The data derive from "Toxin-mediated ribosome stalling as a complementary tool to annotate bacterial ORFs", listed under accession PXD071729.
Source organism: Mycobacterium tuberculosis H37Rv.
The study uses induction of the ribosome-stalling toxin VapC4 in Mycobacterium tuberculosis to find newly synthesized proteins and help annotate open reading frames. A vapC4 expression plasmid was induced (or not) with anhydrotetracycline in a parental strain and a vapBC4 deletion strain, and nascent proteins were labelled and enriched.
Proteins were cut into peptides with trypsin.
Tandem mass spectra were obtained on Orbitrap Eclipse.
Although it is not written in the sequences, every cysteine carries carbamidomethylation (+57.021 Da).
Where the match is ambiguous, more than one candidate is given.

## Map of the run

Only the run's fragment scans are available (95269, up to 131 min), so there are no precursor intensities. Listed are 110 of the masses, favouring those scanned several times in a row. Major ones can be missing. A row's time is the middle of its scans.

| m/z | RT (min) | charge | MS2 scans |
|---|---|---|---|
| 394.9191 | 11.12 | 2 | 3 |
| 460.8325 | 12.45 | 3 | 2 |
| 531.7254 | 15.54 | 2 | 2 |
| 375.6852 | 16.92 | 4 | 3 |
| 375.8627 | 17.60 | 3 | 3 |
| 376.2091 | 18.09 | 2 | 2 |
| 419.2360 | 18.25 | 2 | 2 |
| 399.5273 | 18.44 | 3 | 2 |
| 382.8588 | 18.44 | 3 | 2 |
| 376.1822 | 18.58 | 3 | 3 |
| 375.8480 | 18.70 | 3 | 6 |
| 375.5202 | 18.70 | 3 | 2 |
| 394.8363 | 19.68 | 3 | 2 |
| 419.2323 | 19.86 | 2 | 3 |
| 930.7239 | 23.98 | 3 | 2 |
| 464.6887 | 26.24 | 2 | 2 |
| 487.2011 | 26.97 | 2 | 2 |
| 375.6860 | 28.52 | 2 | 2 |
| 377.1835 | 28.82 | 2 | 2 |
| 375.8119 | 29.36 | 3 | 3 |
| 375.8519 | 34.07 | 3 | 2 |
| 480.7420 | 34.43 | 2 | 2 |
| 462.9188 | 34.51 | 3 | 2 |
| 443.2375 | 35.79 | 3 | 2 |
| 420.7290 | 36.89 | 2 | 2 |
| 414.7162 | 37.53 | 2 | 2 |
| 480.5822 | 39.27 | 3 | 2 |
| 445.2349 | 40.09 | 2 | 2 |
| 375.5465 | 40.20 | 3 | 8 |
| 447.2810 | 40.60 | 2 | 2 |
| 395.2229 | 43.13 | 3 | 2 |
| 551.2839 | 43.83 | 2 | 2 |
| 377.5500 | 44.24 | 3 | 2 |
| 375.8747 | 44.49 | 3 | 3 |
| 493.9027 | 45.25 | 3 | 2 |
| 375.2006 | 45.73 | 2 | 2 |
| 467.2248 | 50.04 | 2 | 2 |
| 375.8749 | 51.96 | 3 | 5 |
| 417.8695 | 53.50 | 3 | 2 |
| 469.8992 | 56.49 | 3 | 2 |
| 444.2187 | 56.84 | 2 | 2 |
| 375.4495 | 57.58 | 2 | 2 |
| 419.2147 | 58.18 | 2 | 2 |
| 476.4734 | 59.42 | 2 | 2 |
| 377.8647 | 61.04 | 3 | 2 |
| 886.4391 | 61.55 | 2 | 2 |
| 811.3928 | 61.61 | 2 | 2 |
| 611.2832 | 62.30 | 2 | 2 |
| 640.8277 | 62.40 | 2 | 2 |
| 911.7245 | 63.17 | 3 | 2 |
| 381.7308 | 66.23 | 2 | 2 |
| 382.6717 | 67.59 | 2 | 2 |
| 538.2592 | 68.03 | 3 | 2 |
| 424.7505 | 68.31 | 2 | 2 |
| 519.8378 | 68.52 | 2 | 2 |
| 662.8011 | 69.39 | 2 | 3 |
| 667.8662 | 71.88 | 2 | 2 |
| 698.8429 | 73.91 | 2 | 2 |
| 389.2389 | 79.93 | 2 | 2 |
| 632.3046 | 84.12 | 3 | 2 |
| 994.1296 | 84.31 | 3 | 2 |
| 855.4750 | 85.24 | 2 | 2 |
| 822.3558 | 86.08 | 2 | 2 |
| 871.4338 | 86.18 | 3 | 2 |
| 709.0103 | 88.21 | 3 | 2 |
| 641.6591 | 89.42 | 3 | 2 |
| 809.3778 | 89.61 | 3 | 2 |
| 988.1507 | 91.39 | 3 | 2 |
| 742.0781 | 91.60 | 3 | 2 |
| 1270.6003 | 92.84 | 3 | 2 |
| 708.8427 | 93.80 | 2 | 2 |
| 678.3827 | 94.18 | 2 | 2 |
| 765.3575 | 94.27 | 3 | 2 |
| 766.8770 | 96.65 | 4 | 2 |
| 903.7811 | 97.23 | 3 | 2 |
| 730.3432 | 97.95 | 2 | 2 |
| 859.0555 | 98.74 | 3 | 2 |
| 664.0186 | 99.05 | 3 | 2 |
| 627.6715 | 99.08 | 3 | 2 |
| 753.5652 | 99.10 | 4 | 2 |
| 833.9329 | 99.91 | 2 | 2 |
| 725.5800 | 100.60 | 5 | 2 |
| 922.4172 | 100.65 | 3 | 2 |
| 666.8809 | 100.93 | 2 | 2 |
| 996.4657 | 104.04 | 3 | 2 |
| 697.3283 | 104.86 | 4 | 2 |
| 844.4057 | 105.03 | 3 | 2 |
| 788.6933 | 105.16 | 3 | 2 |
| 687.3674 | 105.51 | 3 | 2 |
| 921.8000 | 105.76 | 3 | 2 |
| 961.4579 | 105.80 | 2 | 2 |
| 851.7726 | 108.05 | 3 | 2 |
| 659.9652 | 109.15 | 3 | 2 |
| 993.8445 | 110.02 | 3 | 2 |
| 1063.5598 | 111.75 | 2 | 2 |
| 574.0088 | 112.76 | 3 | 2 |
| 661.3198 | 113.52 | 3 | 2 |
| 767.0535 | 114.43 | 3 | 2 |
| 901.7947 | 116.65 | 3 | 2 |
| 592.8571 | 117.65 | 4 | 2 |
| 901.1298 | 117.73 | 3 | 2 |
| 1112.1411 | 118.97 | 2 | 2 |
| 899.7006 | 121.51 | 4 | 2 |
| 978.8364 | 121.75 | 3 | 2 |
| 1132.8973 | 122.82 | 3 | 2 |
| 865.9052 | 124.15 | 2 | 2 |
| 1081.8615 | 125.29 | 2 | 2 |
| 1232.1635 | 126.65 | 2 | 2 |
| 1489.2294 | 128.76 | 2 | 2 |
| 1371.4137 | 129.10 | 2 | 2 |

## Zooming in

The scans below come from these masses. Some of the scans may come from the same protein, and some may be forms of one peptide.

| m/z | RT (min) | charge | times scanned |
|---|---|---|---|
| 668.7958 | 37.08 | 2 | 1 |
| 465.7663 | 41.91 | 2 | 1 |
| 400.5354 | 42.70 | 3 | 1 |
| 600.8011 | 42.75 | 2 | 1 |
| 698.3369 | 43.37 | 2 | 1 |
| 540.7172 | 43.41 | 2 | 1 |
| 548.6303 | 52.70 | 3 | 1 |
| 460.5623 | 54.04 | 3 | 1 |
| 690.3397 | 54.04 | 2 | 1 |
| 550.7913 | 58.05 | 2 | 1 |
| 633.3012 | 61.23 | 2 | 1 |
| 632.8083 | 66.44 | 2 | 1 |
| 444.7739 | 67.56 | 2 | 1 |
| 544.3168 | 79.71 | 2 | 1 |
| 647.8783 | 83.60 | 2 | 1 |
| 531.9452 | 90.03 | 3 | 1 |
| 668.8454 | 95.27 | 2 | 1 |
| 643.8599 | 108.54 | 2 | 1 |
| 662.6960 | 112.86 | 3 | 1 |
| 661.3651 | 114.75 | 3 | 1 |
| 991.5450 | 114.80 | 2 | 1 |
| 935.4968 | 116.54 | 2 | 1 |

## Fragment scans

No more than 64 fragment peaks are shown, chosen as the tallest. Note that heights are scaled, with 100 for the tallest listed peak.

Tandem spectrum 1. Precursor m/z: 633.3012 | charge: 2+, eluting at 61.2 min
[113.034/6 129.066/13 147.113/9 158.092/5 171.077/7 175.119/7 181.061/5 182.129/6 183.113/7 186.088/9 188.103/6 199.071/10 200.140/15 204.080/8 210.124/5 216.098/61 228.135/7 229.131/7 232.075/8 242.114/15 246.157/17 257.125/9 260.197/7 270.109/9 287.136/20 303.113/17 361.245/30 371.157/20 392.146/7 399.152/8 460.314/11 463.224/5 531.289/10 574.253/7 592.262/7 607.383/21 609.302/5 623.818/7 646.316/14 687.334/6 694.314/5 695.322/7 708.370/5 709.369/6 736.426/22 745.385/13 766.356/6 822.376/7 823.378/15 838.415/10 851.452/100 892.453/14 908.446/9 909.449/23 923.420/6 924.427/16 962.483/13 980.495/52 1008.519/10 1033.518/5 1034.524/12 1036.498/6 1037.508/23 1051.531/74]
Peptide: CAAAFVN(deam)GIEGR
Match probability: 90%
Labelled peaks:
158.09 → y1-NH3
175.12 → y1
204.08 → a2
232.08 → b2
303.11 → b3
531.29 → y5
646.32 → y6
745.39 → y7
892.45 → y8
1034.52 → y10

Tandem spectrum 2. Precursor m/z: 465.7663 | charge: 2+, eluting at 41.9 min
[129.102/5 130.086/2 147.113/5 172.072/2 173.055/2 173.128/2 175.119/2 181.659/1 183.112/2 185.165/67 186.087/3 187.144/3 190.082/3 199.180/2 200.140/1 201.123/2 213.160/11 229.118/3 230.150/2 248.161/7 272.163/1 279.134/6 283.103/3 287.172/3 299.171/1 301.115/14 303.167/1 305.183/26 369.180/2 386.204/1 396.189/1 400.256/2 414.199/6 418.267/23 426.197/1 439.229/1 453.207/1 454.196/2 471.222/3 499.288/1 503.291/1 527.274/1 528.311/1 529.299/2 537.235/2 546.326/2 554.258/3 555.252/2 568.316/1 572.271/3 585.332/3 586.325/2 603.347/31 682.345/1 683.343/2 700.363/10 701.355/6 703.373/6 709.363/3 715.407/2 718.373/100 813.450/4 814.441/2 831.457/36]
Peptide: VLDGQLGTK
Match probability: 99%
Labelled peaks:
129.10 → y1-H2O
130.09 → y1-NH3
147.11 → y1
173.06 → int DG
185.17 → a2
186.09 → int GQ
201.12 → y4-NH3²⁺
213.16 → b2
229.12 → int LD
230.15 → y2-H2O
248.16 → y2
272.16 → int LGT
287.17 → y3-H2O
299.17 → int GQL
301.12 → int DGQ
305.18 → y3
400.26 → y4-H2O
414.20 → int LDGQ
418.27 → y4
528.31 → y5-H2O
529.30 → y5-NH3
546.33 → y5
585.33 → y6-H2O
586.33 → y6-NH3
603.35 → y6
700.36 → y7-H2O
718.37 → y7
813.45 → y8-H2O
831.46 → y8

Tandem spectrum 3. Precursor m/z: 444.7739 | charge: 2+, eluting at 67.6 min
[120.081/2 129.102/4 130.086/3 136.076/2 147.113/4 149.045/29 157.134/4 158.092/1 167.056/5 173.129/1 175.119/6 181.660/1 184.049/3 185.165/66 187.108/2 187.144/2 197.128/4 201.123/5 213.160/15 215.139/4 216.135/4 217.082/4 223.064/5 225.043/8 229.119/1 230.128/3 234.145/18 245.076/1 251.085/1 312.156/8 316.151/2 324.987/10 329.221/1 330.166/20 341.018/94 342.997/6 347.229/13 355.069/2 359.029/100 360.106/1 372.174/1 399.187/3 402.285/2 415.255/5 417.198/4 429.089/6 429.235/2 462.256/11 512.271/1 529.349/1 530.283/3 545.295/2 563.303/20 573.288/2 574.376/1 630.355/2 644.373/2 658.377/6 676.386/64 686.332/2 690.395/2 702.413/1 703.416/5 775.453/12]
Peptide: LVLTDLSK
Match probability: 99%
Labelled peaks:
129.10 → y1-H2O
130.09 → y1-NH3
147.11 → y1
185.17 → a2
213.16 → b2
216.14 → y2-H2O
234.15 → y2
312.16 → int LTD-H2O
316.15 → int DLS
329.22 → y3-H2O
330.17 → int LTD
347.23 → y3
417.20 → int TDLS
429.24 → int VLTD
462.26 → y4
545.30 → y5-H2O
563.30 → y5
658.38 → y6-H2O
676.39 → y6
775.45 → y7

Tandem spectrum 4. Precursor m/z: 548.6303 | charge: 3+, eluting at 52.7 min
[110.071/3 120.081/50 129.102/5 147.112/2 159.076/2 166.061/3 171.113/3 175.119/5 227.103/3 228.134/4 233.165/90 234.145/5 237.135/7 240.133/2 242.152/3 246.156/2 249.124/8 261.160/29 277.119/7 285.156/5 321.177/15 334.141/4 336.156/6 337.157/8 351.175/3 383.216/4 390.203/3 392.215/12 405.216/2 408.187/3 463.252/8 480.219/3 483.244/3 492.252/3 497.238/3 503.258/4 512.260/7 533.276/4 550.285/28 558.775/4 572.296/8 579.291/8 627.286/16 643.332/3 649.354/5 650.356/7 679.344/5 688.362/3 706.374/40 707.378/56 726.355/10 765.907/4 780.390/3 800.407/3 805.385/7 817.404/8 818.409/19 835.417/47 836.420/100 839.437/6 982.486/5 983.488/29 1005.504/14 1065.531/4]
Peptide: IGVQLQPQHAPHYR
Match probability: 90%
Labelled peaks:
110.07 → immonium H
171.11 → b2
175.12 → y1
503.26 → y8²⁺
558.78 → y9-NH3²⁺
572.30 → y4
643.33 → y5
679.34 → y11-NH3²⁺
765.91 → y13²⁺
780.39 → y6
1005.50 → y8
Probably co-isolated: LFEGVSAASSK, charge 2, m/z 548.29; its peaks: y1 147.11, y2 234.15, b2 261.16, y3 321.18, b3 390.20, y4 392.22, y5 463.25, y6 550.29, y7 649.35, y8 706.37, y9 835.42, y10 982.49

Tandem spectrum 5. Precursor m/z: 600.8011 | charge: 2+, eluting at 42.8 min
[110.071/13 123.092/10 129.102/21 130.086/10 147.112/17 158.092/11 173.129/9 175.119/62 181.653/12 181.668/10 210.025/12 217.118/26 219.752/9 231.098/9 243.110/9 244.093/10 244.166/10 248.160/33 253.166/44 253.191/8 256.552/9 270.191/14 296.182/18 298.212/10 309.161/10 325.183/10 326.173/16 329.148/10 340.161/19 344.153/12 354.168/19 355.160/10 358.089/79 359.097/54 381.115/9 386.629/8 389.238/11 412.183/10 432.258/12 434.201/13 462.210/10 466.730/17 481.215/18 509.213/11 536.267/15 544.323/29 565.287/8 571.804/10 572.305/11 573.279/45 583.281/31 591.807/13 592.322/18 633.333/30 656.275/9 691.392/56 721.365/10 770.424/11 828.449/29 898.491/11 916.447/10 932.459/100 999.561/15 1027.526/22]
Peptide: AGNEHFANALR selected as M+1
Match probability: 99%
Labelled peaks:
110.07 → immonium H
158.09 → y1-NH3
175.12 → y1
243.11 → b3
270.19 → y2-H2O
355.16 → b7-H2O²⁺
412.18 → b8-H2O²⁺
481.22 → a5
509.21 → b5
536.27 → y9²⁺
544.32 → y5
656.28 → b6
691.39 → y6
828.45 → y7

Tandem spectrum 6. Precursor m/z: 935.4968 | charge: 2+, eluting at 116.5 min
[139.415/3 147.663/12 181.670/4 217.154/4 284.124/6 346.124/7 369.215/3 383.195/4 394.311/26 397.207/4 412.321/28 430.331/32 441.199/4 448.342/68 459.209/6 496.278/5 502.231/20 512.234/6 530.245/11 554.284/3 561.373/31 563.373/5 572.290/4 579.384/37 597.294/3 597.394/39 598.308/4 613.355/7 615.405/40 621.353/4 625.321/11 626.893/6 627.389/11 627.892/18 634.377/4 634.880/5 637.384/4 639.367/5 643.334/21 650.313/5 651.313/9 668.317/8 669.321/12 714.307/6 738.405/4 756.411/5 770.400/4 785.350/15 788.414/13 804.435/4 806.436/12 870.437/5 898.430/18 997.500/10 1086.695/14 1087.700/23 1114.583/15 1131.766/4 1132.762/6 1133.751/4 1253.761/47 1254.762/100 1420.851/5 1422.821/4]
Peptide: ALSEELIPGFAEPDAIVV
Match probability: 90%
Labelled peaks:
217.15 → y2
383.20 → b4-H2O
512.23 → b5-H2O
530.25 → b5
613.36 → y6
625.32 → b6-H2O
643.33 → b6
738.41 → b7-H2O
756.41 → b7
1114.58 → y11

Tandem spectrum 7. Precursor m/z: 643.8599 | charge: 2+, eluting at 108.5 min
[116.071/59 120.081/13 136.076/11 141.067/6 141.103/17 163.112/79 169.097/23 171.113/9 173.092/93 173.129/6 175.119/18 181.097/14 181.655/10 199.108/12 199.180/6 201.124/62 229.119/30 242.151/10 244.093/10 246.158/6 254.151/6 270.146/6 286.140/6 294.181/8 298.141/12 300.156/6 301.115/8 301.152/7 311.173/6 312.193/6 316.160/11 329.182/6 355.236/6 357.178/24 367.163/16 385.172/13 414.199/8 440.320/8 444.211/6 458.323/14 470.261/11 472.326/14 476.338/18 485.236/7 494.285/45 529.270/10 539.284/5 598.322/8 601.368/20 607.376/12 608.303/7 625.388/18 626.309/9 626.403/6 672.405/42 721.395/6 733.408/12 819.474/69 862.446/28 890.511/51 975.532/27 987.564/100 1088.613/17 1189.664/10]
Peptide: ADLPAFAELLAR
Match probability: 99%
Labelled peaks:
120.08 → immonium F
175.12 → y1
246.16 → y2
300.16 → b3
472.33 → y4
494.29 → y9²⁺
601.37 → y5
672.41 → y6
819.47 → y7
890.51 → y8
987.56 → y9

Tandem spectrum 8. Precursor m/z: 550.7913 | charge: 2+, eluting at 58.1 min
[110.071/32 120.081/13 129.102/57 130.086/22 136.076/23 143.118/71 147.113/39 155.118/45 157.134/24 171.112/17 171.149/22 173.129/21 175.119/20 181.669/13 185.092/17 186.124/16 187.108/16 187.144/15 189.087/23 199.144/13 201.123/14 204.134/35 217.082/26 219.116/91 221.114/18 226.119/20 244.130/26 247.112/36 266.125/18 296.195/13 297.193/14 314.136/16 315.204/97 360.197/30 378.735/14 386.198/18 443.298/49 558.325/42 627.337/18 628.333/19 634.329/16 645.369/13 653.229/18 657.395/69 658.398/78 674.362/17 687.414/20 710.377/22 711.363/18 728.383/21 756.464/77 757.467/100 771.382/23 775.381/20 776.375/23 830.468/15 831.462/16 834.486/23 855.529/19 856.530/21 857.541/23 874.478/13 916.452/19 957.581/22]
Peptide: no confident match
Seems to contain ions of: M(ox)VLTTETVVVDKPAK, charge 3, m/z 549.64; its peaks: y1 147.11, b2 247.11, y3 315.20, b3 360.20, y4 443.30, y5 558.33, y6 657.40, y7 756.46, y8 855.53

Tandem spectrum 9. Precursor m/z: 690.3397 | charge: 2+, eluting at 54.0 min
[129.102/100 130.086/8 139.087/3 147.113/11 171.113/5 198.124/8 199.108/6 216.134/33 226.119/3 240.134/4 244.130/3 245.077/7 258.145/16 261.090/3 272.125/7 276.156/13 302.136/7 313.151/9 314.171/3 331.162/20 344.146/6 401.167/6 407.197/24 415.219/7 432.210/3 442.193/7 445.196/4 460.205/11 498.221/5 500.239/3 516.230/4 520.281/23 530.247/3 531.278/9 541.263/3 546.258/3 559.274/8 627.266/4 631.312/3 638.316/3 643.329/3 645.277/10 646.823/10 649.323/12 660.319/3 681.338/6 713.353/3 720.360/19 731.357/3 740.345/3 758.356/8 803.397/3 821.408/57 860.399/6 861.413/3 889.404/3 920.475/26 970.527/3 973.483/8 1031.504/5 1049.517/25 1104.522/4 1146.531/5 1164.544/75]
Peptide: SKDEVTAELMEK
Match probability: 99%
Labelled peaks:
129.10 → y1-H2O
130.09 → y1-NH3
147.11 → y1
198.12 → b2-H2O
199.11 → b2-NH3
216.13 → b2
244.13 → int KD
245.08 → int DE
258.15 → y2-H2O
261.09 → int ME
276.16 → y2
302.14 → int TAE
313.15 → b3-H2O
314.17 → int AEL
331.16 → b3
344.15 → int DEV
407.20 → y3
415.22 → int TAEL
432.21 → a4
442.19 → b4-H2O
445.20 → int DEVT
460.21 → b4
520.28 → y4
531.28 → a5
541.26 → b5-H2O
559.27 → b5
631.31 → y5-H2O
638.32 → y11-NH3²⁺
646.82 → y11²⁺
649.32 → y5
660.32 → b6
681.34 → precursor-H2O²⁺
713.35 → b7-H2O
720.36 → y6
731.36 → b7
803.40 → y7-H2O
821.41 → y7
860.40 → b8
920.48 → y8
973.48 → b9
1031.50 → y9-H2O
1049.52 → y9
1104.52 → b10
1146.53 → y10-H2O
1164.54 → y10

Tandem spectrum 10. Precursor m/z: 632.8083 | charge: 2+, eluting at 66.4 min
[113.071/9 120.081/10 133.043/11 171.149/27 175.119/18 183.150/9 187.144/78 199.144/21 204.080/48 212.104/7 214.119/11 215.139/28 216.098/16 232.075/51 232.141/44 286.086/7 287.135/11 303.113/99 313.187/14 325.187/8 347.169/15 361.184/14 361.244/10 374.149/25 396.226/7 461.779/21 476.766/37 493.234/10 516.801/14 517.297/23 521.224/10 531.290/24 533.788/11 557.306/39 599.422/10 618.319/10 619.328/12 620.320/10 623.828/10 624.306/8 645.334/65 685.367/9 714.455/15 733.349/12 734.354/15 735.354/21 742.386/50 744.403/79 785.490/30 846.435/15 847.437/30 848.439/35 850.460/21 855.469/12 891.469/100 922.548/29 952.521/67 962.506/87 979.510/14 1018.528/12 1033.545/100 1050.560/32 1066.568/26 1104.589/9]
Against scan 1, the neutral mass is about 0.99 Da lighter. The peaks in common include scan 1's b2, b3, y1 and y5. Moved by the same mass: scan 1's y6 to 645.33, y7 to 744.40, y8 to 891.47, y10 to 1033.55.
Peptide: CAAAFVNGIEGR
Match probability: 99%
Labelled peaks:
120.08 → immonium F
133.04 → a1
175.12 → y1
204.08 → a2
214.12 → int VN
232.08 → b2
232.14 → y2
303.11 → b3
361.18 → y3
374.15 → b4
521.22 → b5
531.29 → y5
645.33 → y6
744.40 → y7
891.47 → y8
962.51 → y9
1033.55 → y10
1104.59 → y11
Probably co-isolated: VVNPLGQPIDGR, charge 2, m/z 632.85; its peaks: b2 199.14, b3 313.19, y3 347.17, y5 557.31, y6 685.37, y7 742.39, y8 855.47, y9 952.52, y10 1066.57

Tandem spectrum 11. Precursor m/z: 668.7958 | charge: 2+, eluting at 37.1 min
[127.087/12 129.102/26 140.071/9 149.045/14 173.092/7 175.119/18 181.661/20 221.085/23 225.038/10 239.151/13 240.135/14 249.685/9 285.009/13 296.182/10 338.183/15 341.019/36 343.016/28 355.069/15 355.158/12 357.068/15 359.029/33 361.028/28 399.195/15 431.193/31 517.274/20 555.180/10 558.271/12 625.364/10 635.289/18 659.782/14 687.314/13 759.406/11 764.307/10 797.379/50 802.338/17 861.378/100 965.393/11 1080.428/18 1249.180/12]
Peptide: QKDYDEYGYR
Match probability: 99%
Labelled peaks:
175.12 → y1
239.15 → b2-H2O
240.14 → b2-NH3
338.18 → y2
355.16 → b3-NH3
558.27 → y4
687.31 → y5
802.34 → y6
965.39 → y7
1080.43 → y8

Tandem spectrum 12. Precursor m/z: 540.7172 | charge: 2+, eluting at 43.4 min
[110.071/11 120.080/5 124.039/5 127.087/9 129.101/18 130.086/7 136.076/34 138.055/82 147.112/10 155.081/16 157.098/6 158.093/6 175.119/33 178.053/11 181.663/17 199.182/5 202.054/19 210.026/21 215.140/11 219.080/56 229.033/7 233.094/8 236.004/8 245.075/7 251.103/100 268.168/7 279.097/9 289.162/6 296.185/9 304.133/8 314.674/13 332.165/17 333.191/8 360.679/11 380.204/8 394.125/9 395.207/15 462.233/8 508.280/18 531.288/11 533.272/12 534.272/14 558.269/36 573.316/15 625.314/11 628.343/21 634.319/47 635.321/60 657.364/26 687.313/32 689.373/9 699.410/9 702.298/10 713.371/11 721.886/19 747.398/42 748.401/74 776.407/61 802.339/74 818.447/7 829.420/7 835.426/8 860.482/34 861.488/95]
Relative to scan 11, the neutral mass is about 256.16 Da lighter. The peaks in common include scan 11's y1, y4, y5 and y6.
Peptide: DYDEYGYR
Match probability: 99%
Labelled peaks:
136.08 → immonium Y
158.09 → y1-NH3
175.12 → y1
251.10 → a2
279.10 → b2
394.13 → b3
395.21 → y3
558.27 → y4
687.31 → y5
802.34 → y6
Probably co-isolated: AM(ox)ILTAEGTR, charge 2, m/z 539.78; its peaks: b2 219.08, b3 332.17, y3 333.19, y4 462.23, y5 533.27, y6 634.32, y7 747.40, y8 860.48

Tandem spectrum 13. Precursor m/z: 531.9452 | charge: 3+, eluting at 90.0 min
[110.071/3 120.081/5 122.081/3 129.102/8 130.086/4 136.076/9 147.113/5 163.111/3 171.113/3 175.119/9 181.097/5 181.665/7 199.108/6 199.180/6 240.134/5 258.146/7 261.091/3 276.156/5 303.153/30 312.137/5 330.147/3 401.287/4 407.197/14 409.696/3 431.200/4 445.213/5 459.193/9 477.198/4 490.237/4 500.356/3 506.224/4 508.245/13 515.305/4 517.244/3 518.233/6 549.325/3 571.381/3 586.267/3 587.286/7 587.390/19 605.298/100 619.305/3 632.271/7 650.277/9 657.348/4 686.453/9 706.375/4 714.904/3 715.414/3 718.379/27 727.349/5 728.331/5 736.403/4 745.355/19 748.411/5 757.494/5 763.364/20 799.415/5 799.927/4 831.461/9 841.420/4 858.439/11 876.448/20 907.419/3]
Peptide: EKNYDLLLPTMEK
Match probability: 99%
Labelled peaks:
129.10 → y1-H2O
130.09 → y1-NH3
136.08 → immonium Y
147.11 → y1
171.11 → int PT-CO
181.10 → int PT-H2O
199.11 → int PT
240.13 → b2-H2O
258.15 → b2
261.09 → int ME
276.16 → y2
303.15 → y5²⁺
312.14 → int PTM-H2O
330.15 → int PTM
407.20 → y3
459.19 → int PTME
490.24 → y4-H2O
506.22 → int NYDL
508.25 → y4
517.24 → b4-H2O
587.29 → y5-H2O
605.30 → y5
632.27 → b5-H2O
650.28 → b5
718.38 → y6
745.36 → b6-H2O
763.36 → b6
831.46 → y7
858.44 → b7-H2O
876.45 → b7

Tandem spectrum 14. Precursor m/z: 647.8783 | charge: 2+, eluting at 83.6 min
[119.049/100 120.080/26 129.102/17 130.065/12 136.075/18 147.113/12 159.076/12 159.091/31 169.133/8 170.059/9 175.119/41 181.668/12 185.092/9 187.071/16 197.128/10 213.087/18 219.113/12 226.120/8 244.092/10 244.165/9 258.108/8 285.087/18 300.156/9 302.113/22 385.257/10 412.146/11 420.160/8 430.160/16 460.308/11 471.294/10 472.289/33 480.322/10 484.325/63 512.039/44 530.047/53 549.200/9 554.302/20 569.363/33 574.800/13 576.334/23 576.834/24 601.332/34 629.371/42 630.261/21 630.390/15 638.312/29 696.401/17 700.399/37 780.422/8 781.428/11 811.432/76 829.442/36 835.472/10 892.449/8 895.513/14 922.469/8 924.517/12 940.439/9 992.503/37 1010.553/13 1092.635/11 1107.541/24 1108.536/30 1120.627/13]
Peptide: (ac)-TSLVRPDLPVR
Match probability: 90%
Labelled peaks:
175.12 → y1
213.09 → b2-H2O
484.33 → y4
696.40 → b6
811.43 → b7
835.47 → y7-NH3
924.52 → b8
1092.64 → a10
1120.63 → b10
Probably co-isolated: WDYEVESPLR, charge 2, m/z 647.31; its peaks: b2 302.11, y3 385.26, y4 472.29, y5 601.33, y6 700.40, y7 829.44, y8 992.50

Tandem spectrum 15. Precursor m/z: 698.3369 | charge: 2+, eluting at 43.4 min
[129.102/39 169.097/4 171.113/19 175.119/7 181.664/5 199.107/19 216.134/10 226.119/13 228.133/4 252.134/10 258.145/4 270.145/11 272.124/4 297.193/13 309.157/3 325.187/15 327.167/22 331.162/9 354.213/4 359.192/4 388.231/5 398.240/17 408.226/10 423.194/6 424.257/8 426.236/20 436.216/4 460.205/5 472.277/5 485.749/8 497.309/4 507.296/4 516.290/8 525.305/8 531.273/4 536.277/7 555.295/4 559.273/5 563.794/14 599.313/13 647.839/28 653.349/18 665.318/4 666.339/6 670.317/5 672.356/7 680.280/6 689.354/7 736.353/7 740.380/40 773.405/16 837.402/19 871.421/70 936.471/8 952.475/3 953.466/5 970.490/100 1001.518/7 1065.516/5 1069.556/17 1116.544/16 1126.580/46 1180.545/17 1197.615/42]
Relative to scan 9, the neutral mass is about 15.99 Da heavier. Shared peaks include scan 9's b2, b3, b4 and b5. Shifted by that mass: that scan's y3 to 423.19, y4 to 536.28, y5 to 665.32, y6 to 736.35, y7 to 837.40.
Peptide: SKDEVTAELM(ox)EK
Match probability: 90%
Labelled peaks:
129.10 → y1-H2O
199.11 → b2-NH3
216.13 → b2
258.15 → y2-H2O
331.16 → b3
359.19 → y3-CH4SO
423.19 → y3
460.21 → b4
472.28 → y4-CH4SO
536.28 → y4
559.27 → b5
665.32 → y5
666.34 → precursor-CH4SO²⁺
672.36 → y6-CH4SO
736.35 → y6
773.41 → y7-CH4SO
837.40 → y7
936.47 → y8
1001.52 → y9-CH4SO
1065.52 → y9
1116.54 → y10-CH4SO
1180.55 → y10
Probably co-isolated: TPAGVVMSHQNVR, charge 2, m/z 698.36; its peaks: y1 175.12, b3 270.15, b4 327.17, y3 388.23, b5 426.24, y4 516.29, b6 525.31, y5 653.35, y6 740.38, y7 871.42, y8 970.49, y9 1069.56, y10 1126.58, y11 1197.62

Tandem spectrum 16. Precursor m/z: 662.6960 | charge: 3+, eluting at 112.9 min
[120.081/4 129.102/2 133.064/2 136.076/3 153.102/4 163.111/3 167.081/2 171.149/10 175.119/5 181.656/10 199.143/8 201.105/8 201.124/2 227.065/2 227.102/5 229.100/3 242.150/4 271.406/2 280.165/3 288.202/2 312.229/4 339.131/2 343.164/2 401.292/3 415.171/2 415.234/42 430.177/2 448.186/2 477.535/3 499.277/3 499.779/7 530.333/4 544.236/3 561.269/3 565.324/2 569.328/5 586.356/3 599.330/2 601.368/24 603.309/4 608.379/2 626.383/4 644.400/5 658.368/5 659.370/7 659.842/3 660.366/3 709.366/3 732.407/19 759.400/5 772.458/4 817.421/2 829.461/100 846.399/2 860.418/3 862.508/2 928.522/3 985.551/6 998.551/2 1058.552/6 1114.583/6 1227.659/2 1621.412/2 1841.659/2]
Peptide: VVIQEW(kyn)IEGVPMAEIIR
Match probability: 90%
Labelled peaks:
171.15 → a2
175.12 → y1
199.14 → b2
201.11 → int PM-CO
229.10 → int PM
242.15 → int IQ
288.20 → y2
312.23 → b3
401.29 → y3
415.23 → y7²⁺
448.19 → int QEW(kyn)
530.33 → y4
561.27 → int IQEW(kyn)
569.33 → b5
601.37 → y5
709.37 → y12²⁺
732.41 → y6
759.40 → b6
829.46 → y7
928.52 → y8
985.55 → y9
1058.55 → b9
1114.58 → y10
1227.66 → y11

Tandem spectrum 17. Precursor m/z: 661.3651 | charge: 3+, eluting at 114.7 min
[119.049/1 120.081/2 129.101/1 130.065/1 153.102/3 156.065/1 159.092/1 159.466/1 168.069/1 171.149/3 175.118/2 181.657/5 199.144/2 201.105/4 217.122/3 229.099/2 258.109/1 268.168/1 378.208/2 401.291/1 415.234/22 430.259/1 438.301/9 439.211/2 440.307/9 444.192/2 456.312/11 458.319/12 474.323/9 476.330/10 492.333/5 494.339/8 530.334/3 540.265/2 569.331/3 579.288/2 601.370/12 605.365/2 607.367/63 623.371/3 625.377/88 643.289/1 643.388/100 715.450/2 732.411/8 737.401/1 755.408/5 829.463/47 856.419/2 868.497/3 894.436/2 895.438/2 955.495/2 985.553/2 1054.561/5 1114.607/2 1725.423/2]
Relative to scan 16, the neutral mass is about 3.99 Da lighter. Shared peaks include that scan's y3, y4, y5, y6, y7, y7²⁺, y9 and y10. Shifted by that mass: scan 16's b6 to 755.41, b9 to 1054.56.
Peptide: VVIQEWIEGVPMAEIIR
Match probability: 99%
Labelled peaks:
159.09 → immonium W
171.15 → a2
175.12 → y1
199.14 → b2
401.29 → y3
415.23 → y7²⁺
444.19 → int QEW
530.33 → y4
569.33 → b5
601.37 → y5
732.41 → y6
737.40 → b6-H2O
755.41 → b6
829.46 → y7
868.50 → b7
985.55 → y9
1054.56 → b9
1114.61 → y10

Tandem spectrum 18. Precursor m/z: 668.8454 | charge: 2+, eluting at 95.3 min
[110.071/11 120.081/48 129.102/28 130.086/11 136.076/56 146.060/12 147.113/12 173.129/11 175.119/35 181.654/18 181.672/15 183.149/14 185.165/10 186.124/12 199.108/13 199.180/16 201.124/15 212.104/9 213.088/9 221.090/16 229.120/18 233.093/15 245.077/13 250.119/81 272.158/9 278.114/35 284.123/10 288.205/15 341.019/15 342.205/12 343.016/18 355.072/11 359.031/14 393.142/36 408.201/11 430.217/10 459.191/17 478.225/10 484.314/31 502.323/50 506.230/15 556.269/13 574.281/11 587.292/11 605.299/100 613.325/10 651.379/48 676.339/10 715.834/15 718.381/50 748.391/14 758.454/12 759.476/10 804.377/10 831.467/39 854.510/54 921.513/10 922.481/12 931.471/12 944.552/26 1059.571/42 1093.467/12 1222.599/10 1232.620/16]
Compared with scan 13, this peptide measures about 257.14 Da lighter. Shared peaks include scan 13's y1, y5, y6 and y7. Moved by the same mass: scan 13's b5 to 393.14 (b3 here), b6 to 506.23 (b4 here).
Peptide: NYDLLLPTMEK
Match probability: 99%
Labelled peaks:
129.10 → y1-H2O
130.09 → y1-NH3
136.08 → immonium Y
147.11 → y1
250.12 → a2
278.11 → b2
342.21 → int DLL
393.14 → b3
459.19 → int PTME
506.23 → b4
587.29 → y5-H2O
605.30 → y5
718.38 → y6
831.47 → y7
944.55 → y8
1059.57 → y9

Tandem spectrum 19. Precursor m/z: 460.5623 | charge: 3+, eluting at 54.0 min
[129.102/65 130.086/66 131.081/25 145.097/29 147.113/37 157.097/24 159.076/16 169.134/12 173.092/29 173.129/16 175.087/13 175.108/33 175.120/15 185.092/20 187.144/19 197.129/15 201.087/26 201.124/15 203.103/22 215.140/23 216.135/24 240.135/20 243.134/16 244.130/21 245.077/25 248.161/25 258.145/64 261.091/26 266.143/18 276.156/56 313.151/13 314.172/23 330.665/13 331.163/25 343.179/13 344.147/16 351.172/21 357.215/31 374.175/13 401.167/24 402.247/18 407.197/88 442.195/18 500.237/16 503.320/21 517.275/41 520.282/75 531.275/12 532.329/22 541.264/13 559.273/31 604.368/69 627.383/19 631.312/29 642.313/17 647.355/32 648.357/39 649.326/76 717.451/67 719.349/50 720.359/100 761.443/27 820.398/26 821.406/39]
The same neutral mass as scan 9, at another charge and at about the same time. Recurring here: scan 9's b5, y1, y2, y3, y4, y5, y6 and y7.
Peptide: SKDEVTAELMEK
Match probability: 99%
Labelled peaks:
129.10 → y1-H2O
130.09 → y1-NH3
145.10 → int TA-CO
147.11 → y1
173.09 → int TA
173.13 → int VT-CO
201.09 → int AE
201.12 → int VT
215.14 → int EL-CO
216.14 → b2
243.13 → int EL
244.13 → int KD
245.08 → int DE
258.15 → y2-H2O
261.09 → int ME
276.16 → y2
313.15 → b3-H2O
314.17 → int AEL
330.67 → b6²⁺
331.16 → b3
344.15 → int DEV
374.18 → int ELM
407.20 → y3
442.20 → b4-H2O
520.28 → y4
531.28 → a5
541.26 → b5-H2O
559.27 → b5
631.31 → y5-H2O
642.31 → b6-H2O
649.33 → y5
720.36 → y6
821.41 → y7

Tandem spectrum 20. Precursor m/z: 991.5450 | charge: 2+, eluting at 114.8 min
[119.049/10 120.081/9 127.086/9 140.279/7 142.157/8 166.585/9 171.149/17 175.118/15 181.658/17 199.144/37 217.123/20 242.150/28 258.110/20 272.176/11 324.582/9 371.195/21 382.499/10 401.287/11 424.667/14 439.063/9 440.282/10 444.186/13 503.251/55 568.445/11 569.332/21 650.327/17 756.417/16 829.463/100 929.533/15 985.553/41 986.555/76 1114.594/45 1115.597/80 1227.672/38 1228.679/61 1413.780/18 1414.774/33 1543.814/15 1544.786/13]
The same neutral mass as scan 17, at another charge and at about the same time. Recurring here: scan 17's b2, b5, y1, y3, y7, y9 and y10.
Peptide: VVIQEWIEGVPMAEIIR
Match probability: 99%
Labelled peaks:
171.15 → a2
175.12 → y1
199.14 → b2
371.20 → int IQE
401.29 → y3
440.28 → b4
444.19 → int QEW
569.33 → b5
829.46 → y7
985.55 → y9
1114.59 → y10
1227.67 → y11
1413.78 → y12

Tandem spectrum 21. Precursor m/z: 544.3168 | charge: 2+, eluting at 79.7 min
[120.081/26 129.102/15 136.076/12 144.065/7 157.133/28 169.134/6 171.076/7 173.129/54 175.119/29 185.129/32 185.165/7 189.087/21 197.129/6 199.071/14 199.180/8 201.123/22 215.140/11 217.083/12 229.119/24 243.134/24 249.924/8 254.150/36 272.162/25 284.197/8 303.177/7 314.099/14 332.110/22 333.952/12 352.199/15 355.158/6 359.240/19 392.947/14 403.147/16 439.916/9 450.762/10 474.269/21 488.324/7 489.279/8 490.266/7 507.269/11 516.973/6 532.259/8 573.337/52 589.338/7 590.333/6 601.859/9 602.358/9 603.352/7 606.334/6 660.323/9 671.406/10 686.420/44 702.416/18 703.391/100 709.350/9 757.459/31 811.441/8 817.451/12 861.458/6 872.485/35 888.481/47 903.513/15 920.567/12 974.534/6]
Peptide: LASIPVGFAGR
Match probability: 99%
Labelled peaks:
120.08 → immonium F
157.13 → a2
175.12 → y1
185.13 → b2
254.15 → b3-H2O
272.16 → b3
303.18 → y3
352.20 → y7²⁺
507.27 → y5
606.33 → y6
703.39 → y7
903.51 → y9
974.53 → y10
Probably co-isolated: DTDALVDALR, charge 2, m/z 544.78; its peaks: b2 217.08, b3 332.11, y3 359.24, b4 403.15, y4 474.27, y5 573.34, y6 686.42, y7 757.46, y8 872.49

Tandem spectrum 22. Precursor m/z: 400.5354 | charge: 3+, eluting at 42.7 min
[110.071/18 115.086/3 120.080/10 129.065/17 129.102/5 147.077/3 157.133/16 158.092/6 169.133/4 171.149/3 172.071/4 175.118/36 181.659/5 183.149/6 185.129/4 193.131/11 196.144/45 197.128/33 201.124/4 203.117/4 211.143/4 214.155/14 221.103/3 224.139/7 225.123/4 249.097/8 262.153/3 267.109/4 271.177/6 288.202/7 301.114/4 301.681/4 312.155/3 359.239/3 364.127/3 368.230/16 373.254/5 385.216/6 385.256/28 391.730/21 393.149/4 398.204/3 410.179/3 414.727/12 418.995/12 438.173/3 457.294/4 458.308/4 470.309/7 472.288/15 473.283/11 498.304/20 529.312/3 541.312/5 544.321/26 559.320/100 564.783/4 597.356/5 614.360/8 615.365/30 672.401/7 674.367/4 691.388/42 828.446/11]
Peptide: AGNEHFANALR
Match probability: 99%
Labelled peaks:
110.07 → immonium H
120.08 → immonium F
129.07 → b2
158.09 → y1-NH3
175.12 → y1
271.18 → y2-NH3
288.20 → y2
301.11 → int GNE
359.24 → y3
414.73 → y7²⁺
438.17 → int GNEH
473.28 → y4
544.32 → y5
564.78 → y10²⁺
674.37 → y6-NH3
691.39 → y6
828.45 → y7

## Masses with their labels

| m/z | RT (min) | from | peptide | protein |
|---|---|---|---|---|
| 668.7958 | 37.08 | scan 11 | QKDYDEYGYR | Possible oxidoreductase (P71701) |
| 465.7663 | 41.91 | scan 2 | VLDGQLGTK | Probable conserved ATP-binding protein ABC transporter (O53343) |
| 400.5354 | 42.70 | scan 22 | AGNEHFANALR | Probable oxidoreductase (O33263) |
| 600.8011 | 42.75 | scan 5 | AGNEHFANALR selected as M+1 | Probable oxidoreductase (O33263) |
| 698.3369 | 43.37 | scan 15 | SKDEVTAELM(ox)EK | Probable conserved ATP-binding protein ABC transporter (O53343) |
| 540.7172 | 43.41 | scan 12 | DYDEYGYR | Possible oxidoreductase (P71701) |
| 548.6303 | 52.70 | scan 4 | IGVQLQPQHAPHYR | Possible oxidoreductase (P71701) |
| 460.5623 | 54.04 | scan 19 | SKDEVTAELMEK | Probable conserved ATP-binding protein ABC transporter (O53343) |
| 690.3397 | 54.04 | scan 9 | SKDEVTAELMEK | Probable conserved ATP-binding protein ABC transporter (O53343) |
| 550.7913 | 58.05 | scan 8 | not assigned | - |
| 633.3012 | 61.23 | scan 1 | CAAAFVN(deam)GIEGR | Probable oxidoreductase (O33263) |
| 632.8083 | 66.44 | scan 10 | CAAAFVNGIEGR | Probable oxidoreductase (O33263) |
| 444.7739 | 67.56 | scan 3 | LVLTDLSK | Probable oxidoreductase (O33263) |
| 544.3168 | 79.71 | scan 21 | LASIPVGFAGR | Probable conserved ATP-binding protein ABC transporter (O53343) |
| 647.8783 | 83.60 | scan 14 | (ac)-TSLVRPDLPVR | Possible oxidoreductase (P71701) |
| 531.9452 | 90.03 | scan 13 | EKNYDLLLPTMEK | Probable conserved ATP-binding protein ABC transporter (O53343) |
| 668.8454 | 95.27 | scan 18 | NYDLLLPTMEK | Probable conserved ATP-binding protein ABC transporter (O53343) |
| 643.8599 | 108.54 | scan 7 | ADLPAFAELLAR | Probable oxidoreductase (O33263) |
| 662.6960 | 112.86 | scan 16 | VVIQEW(kyn)IEGVPMAEIIR | Probable conserved ATP-binding protein ABC transporter (O53343) |
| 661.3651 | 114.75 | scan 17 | VVIQEWIEGVPMAEIIR | Probable conserved ATP-binding protein ABC transporter (O53343) |
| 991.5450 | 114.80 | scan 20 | VVIQEWIEGVPMAEIIR | Probable conserved ATP-binding protein ABC transporter (O53343) |
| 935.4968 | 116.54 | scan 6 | ALSEELIPGFAEPDAIVV | Probable conserved ATP-binding protein ABC transporter (O53343) |

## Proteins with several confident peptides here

- Scans 1, 3, 5, 7, 10 and 22: 4 peptides of Probable oxidoreductase (Rv2129c, O33263). These scans cover residues 33-40, 158-168, 196-207 and 221-232 of its 293 residues.
- Scans 2, 6, 9, 13, 15, 16, 17, 18, 19, 20 and 21: 7 peptides of Probable conserved ATP-binding protein ABC transporter (Rv3197, O53343). These scans cover residues 20-30, 43-54, 114-122, 239-255, 328-340 and 430-447 of its 447 residues.
- Scans 4, 11, 12 and 14: 4 peptides of Possible oxidoreductase (Rv0044c, P71701). These scans cover residues 2-26 and 119-128 of its 264 residues.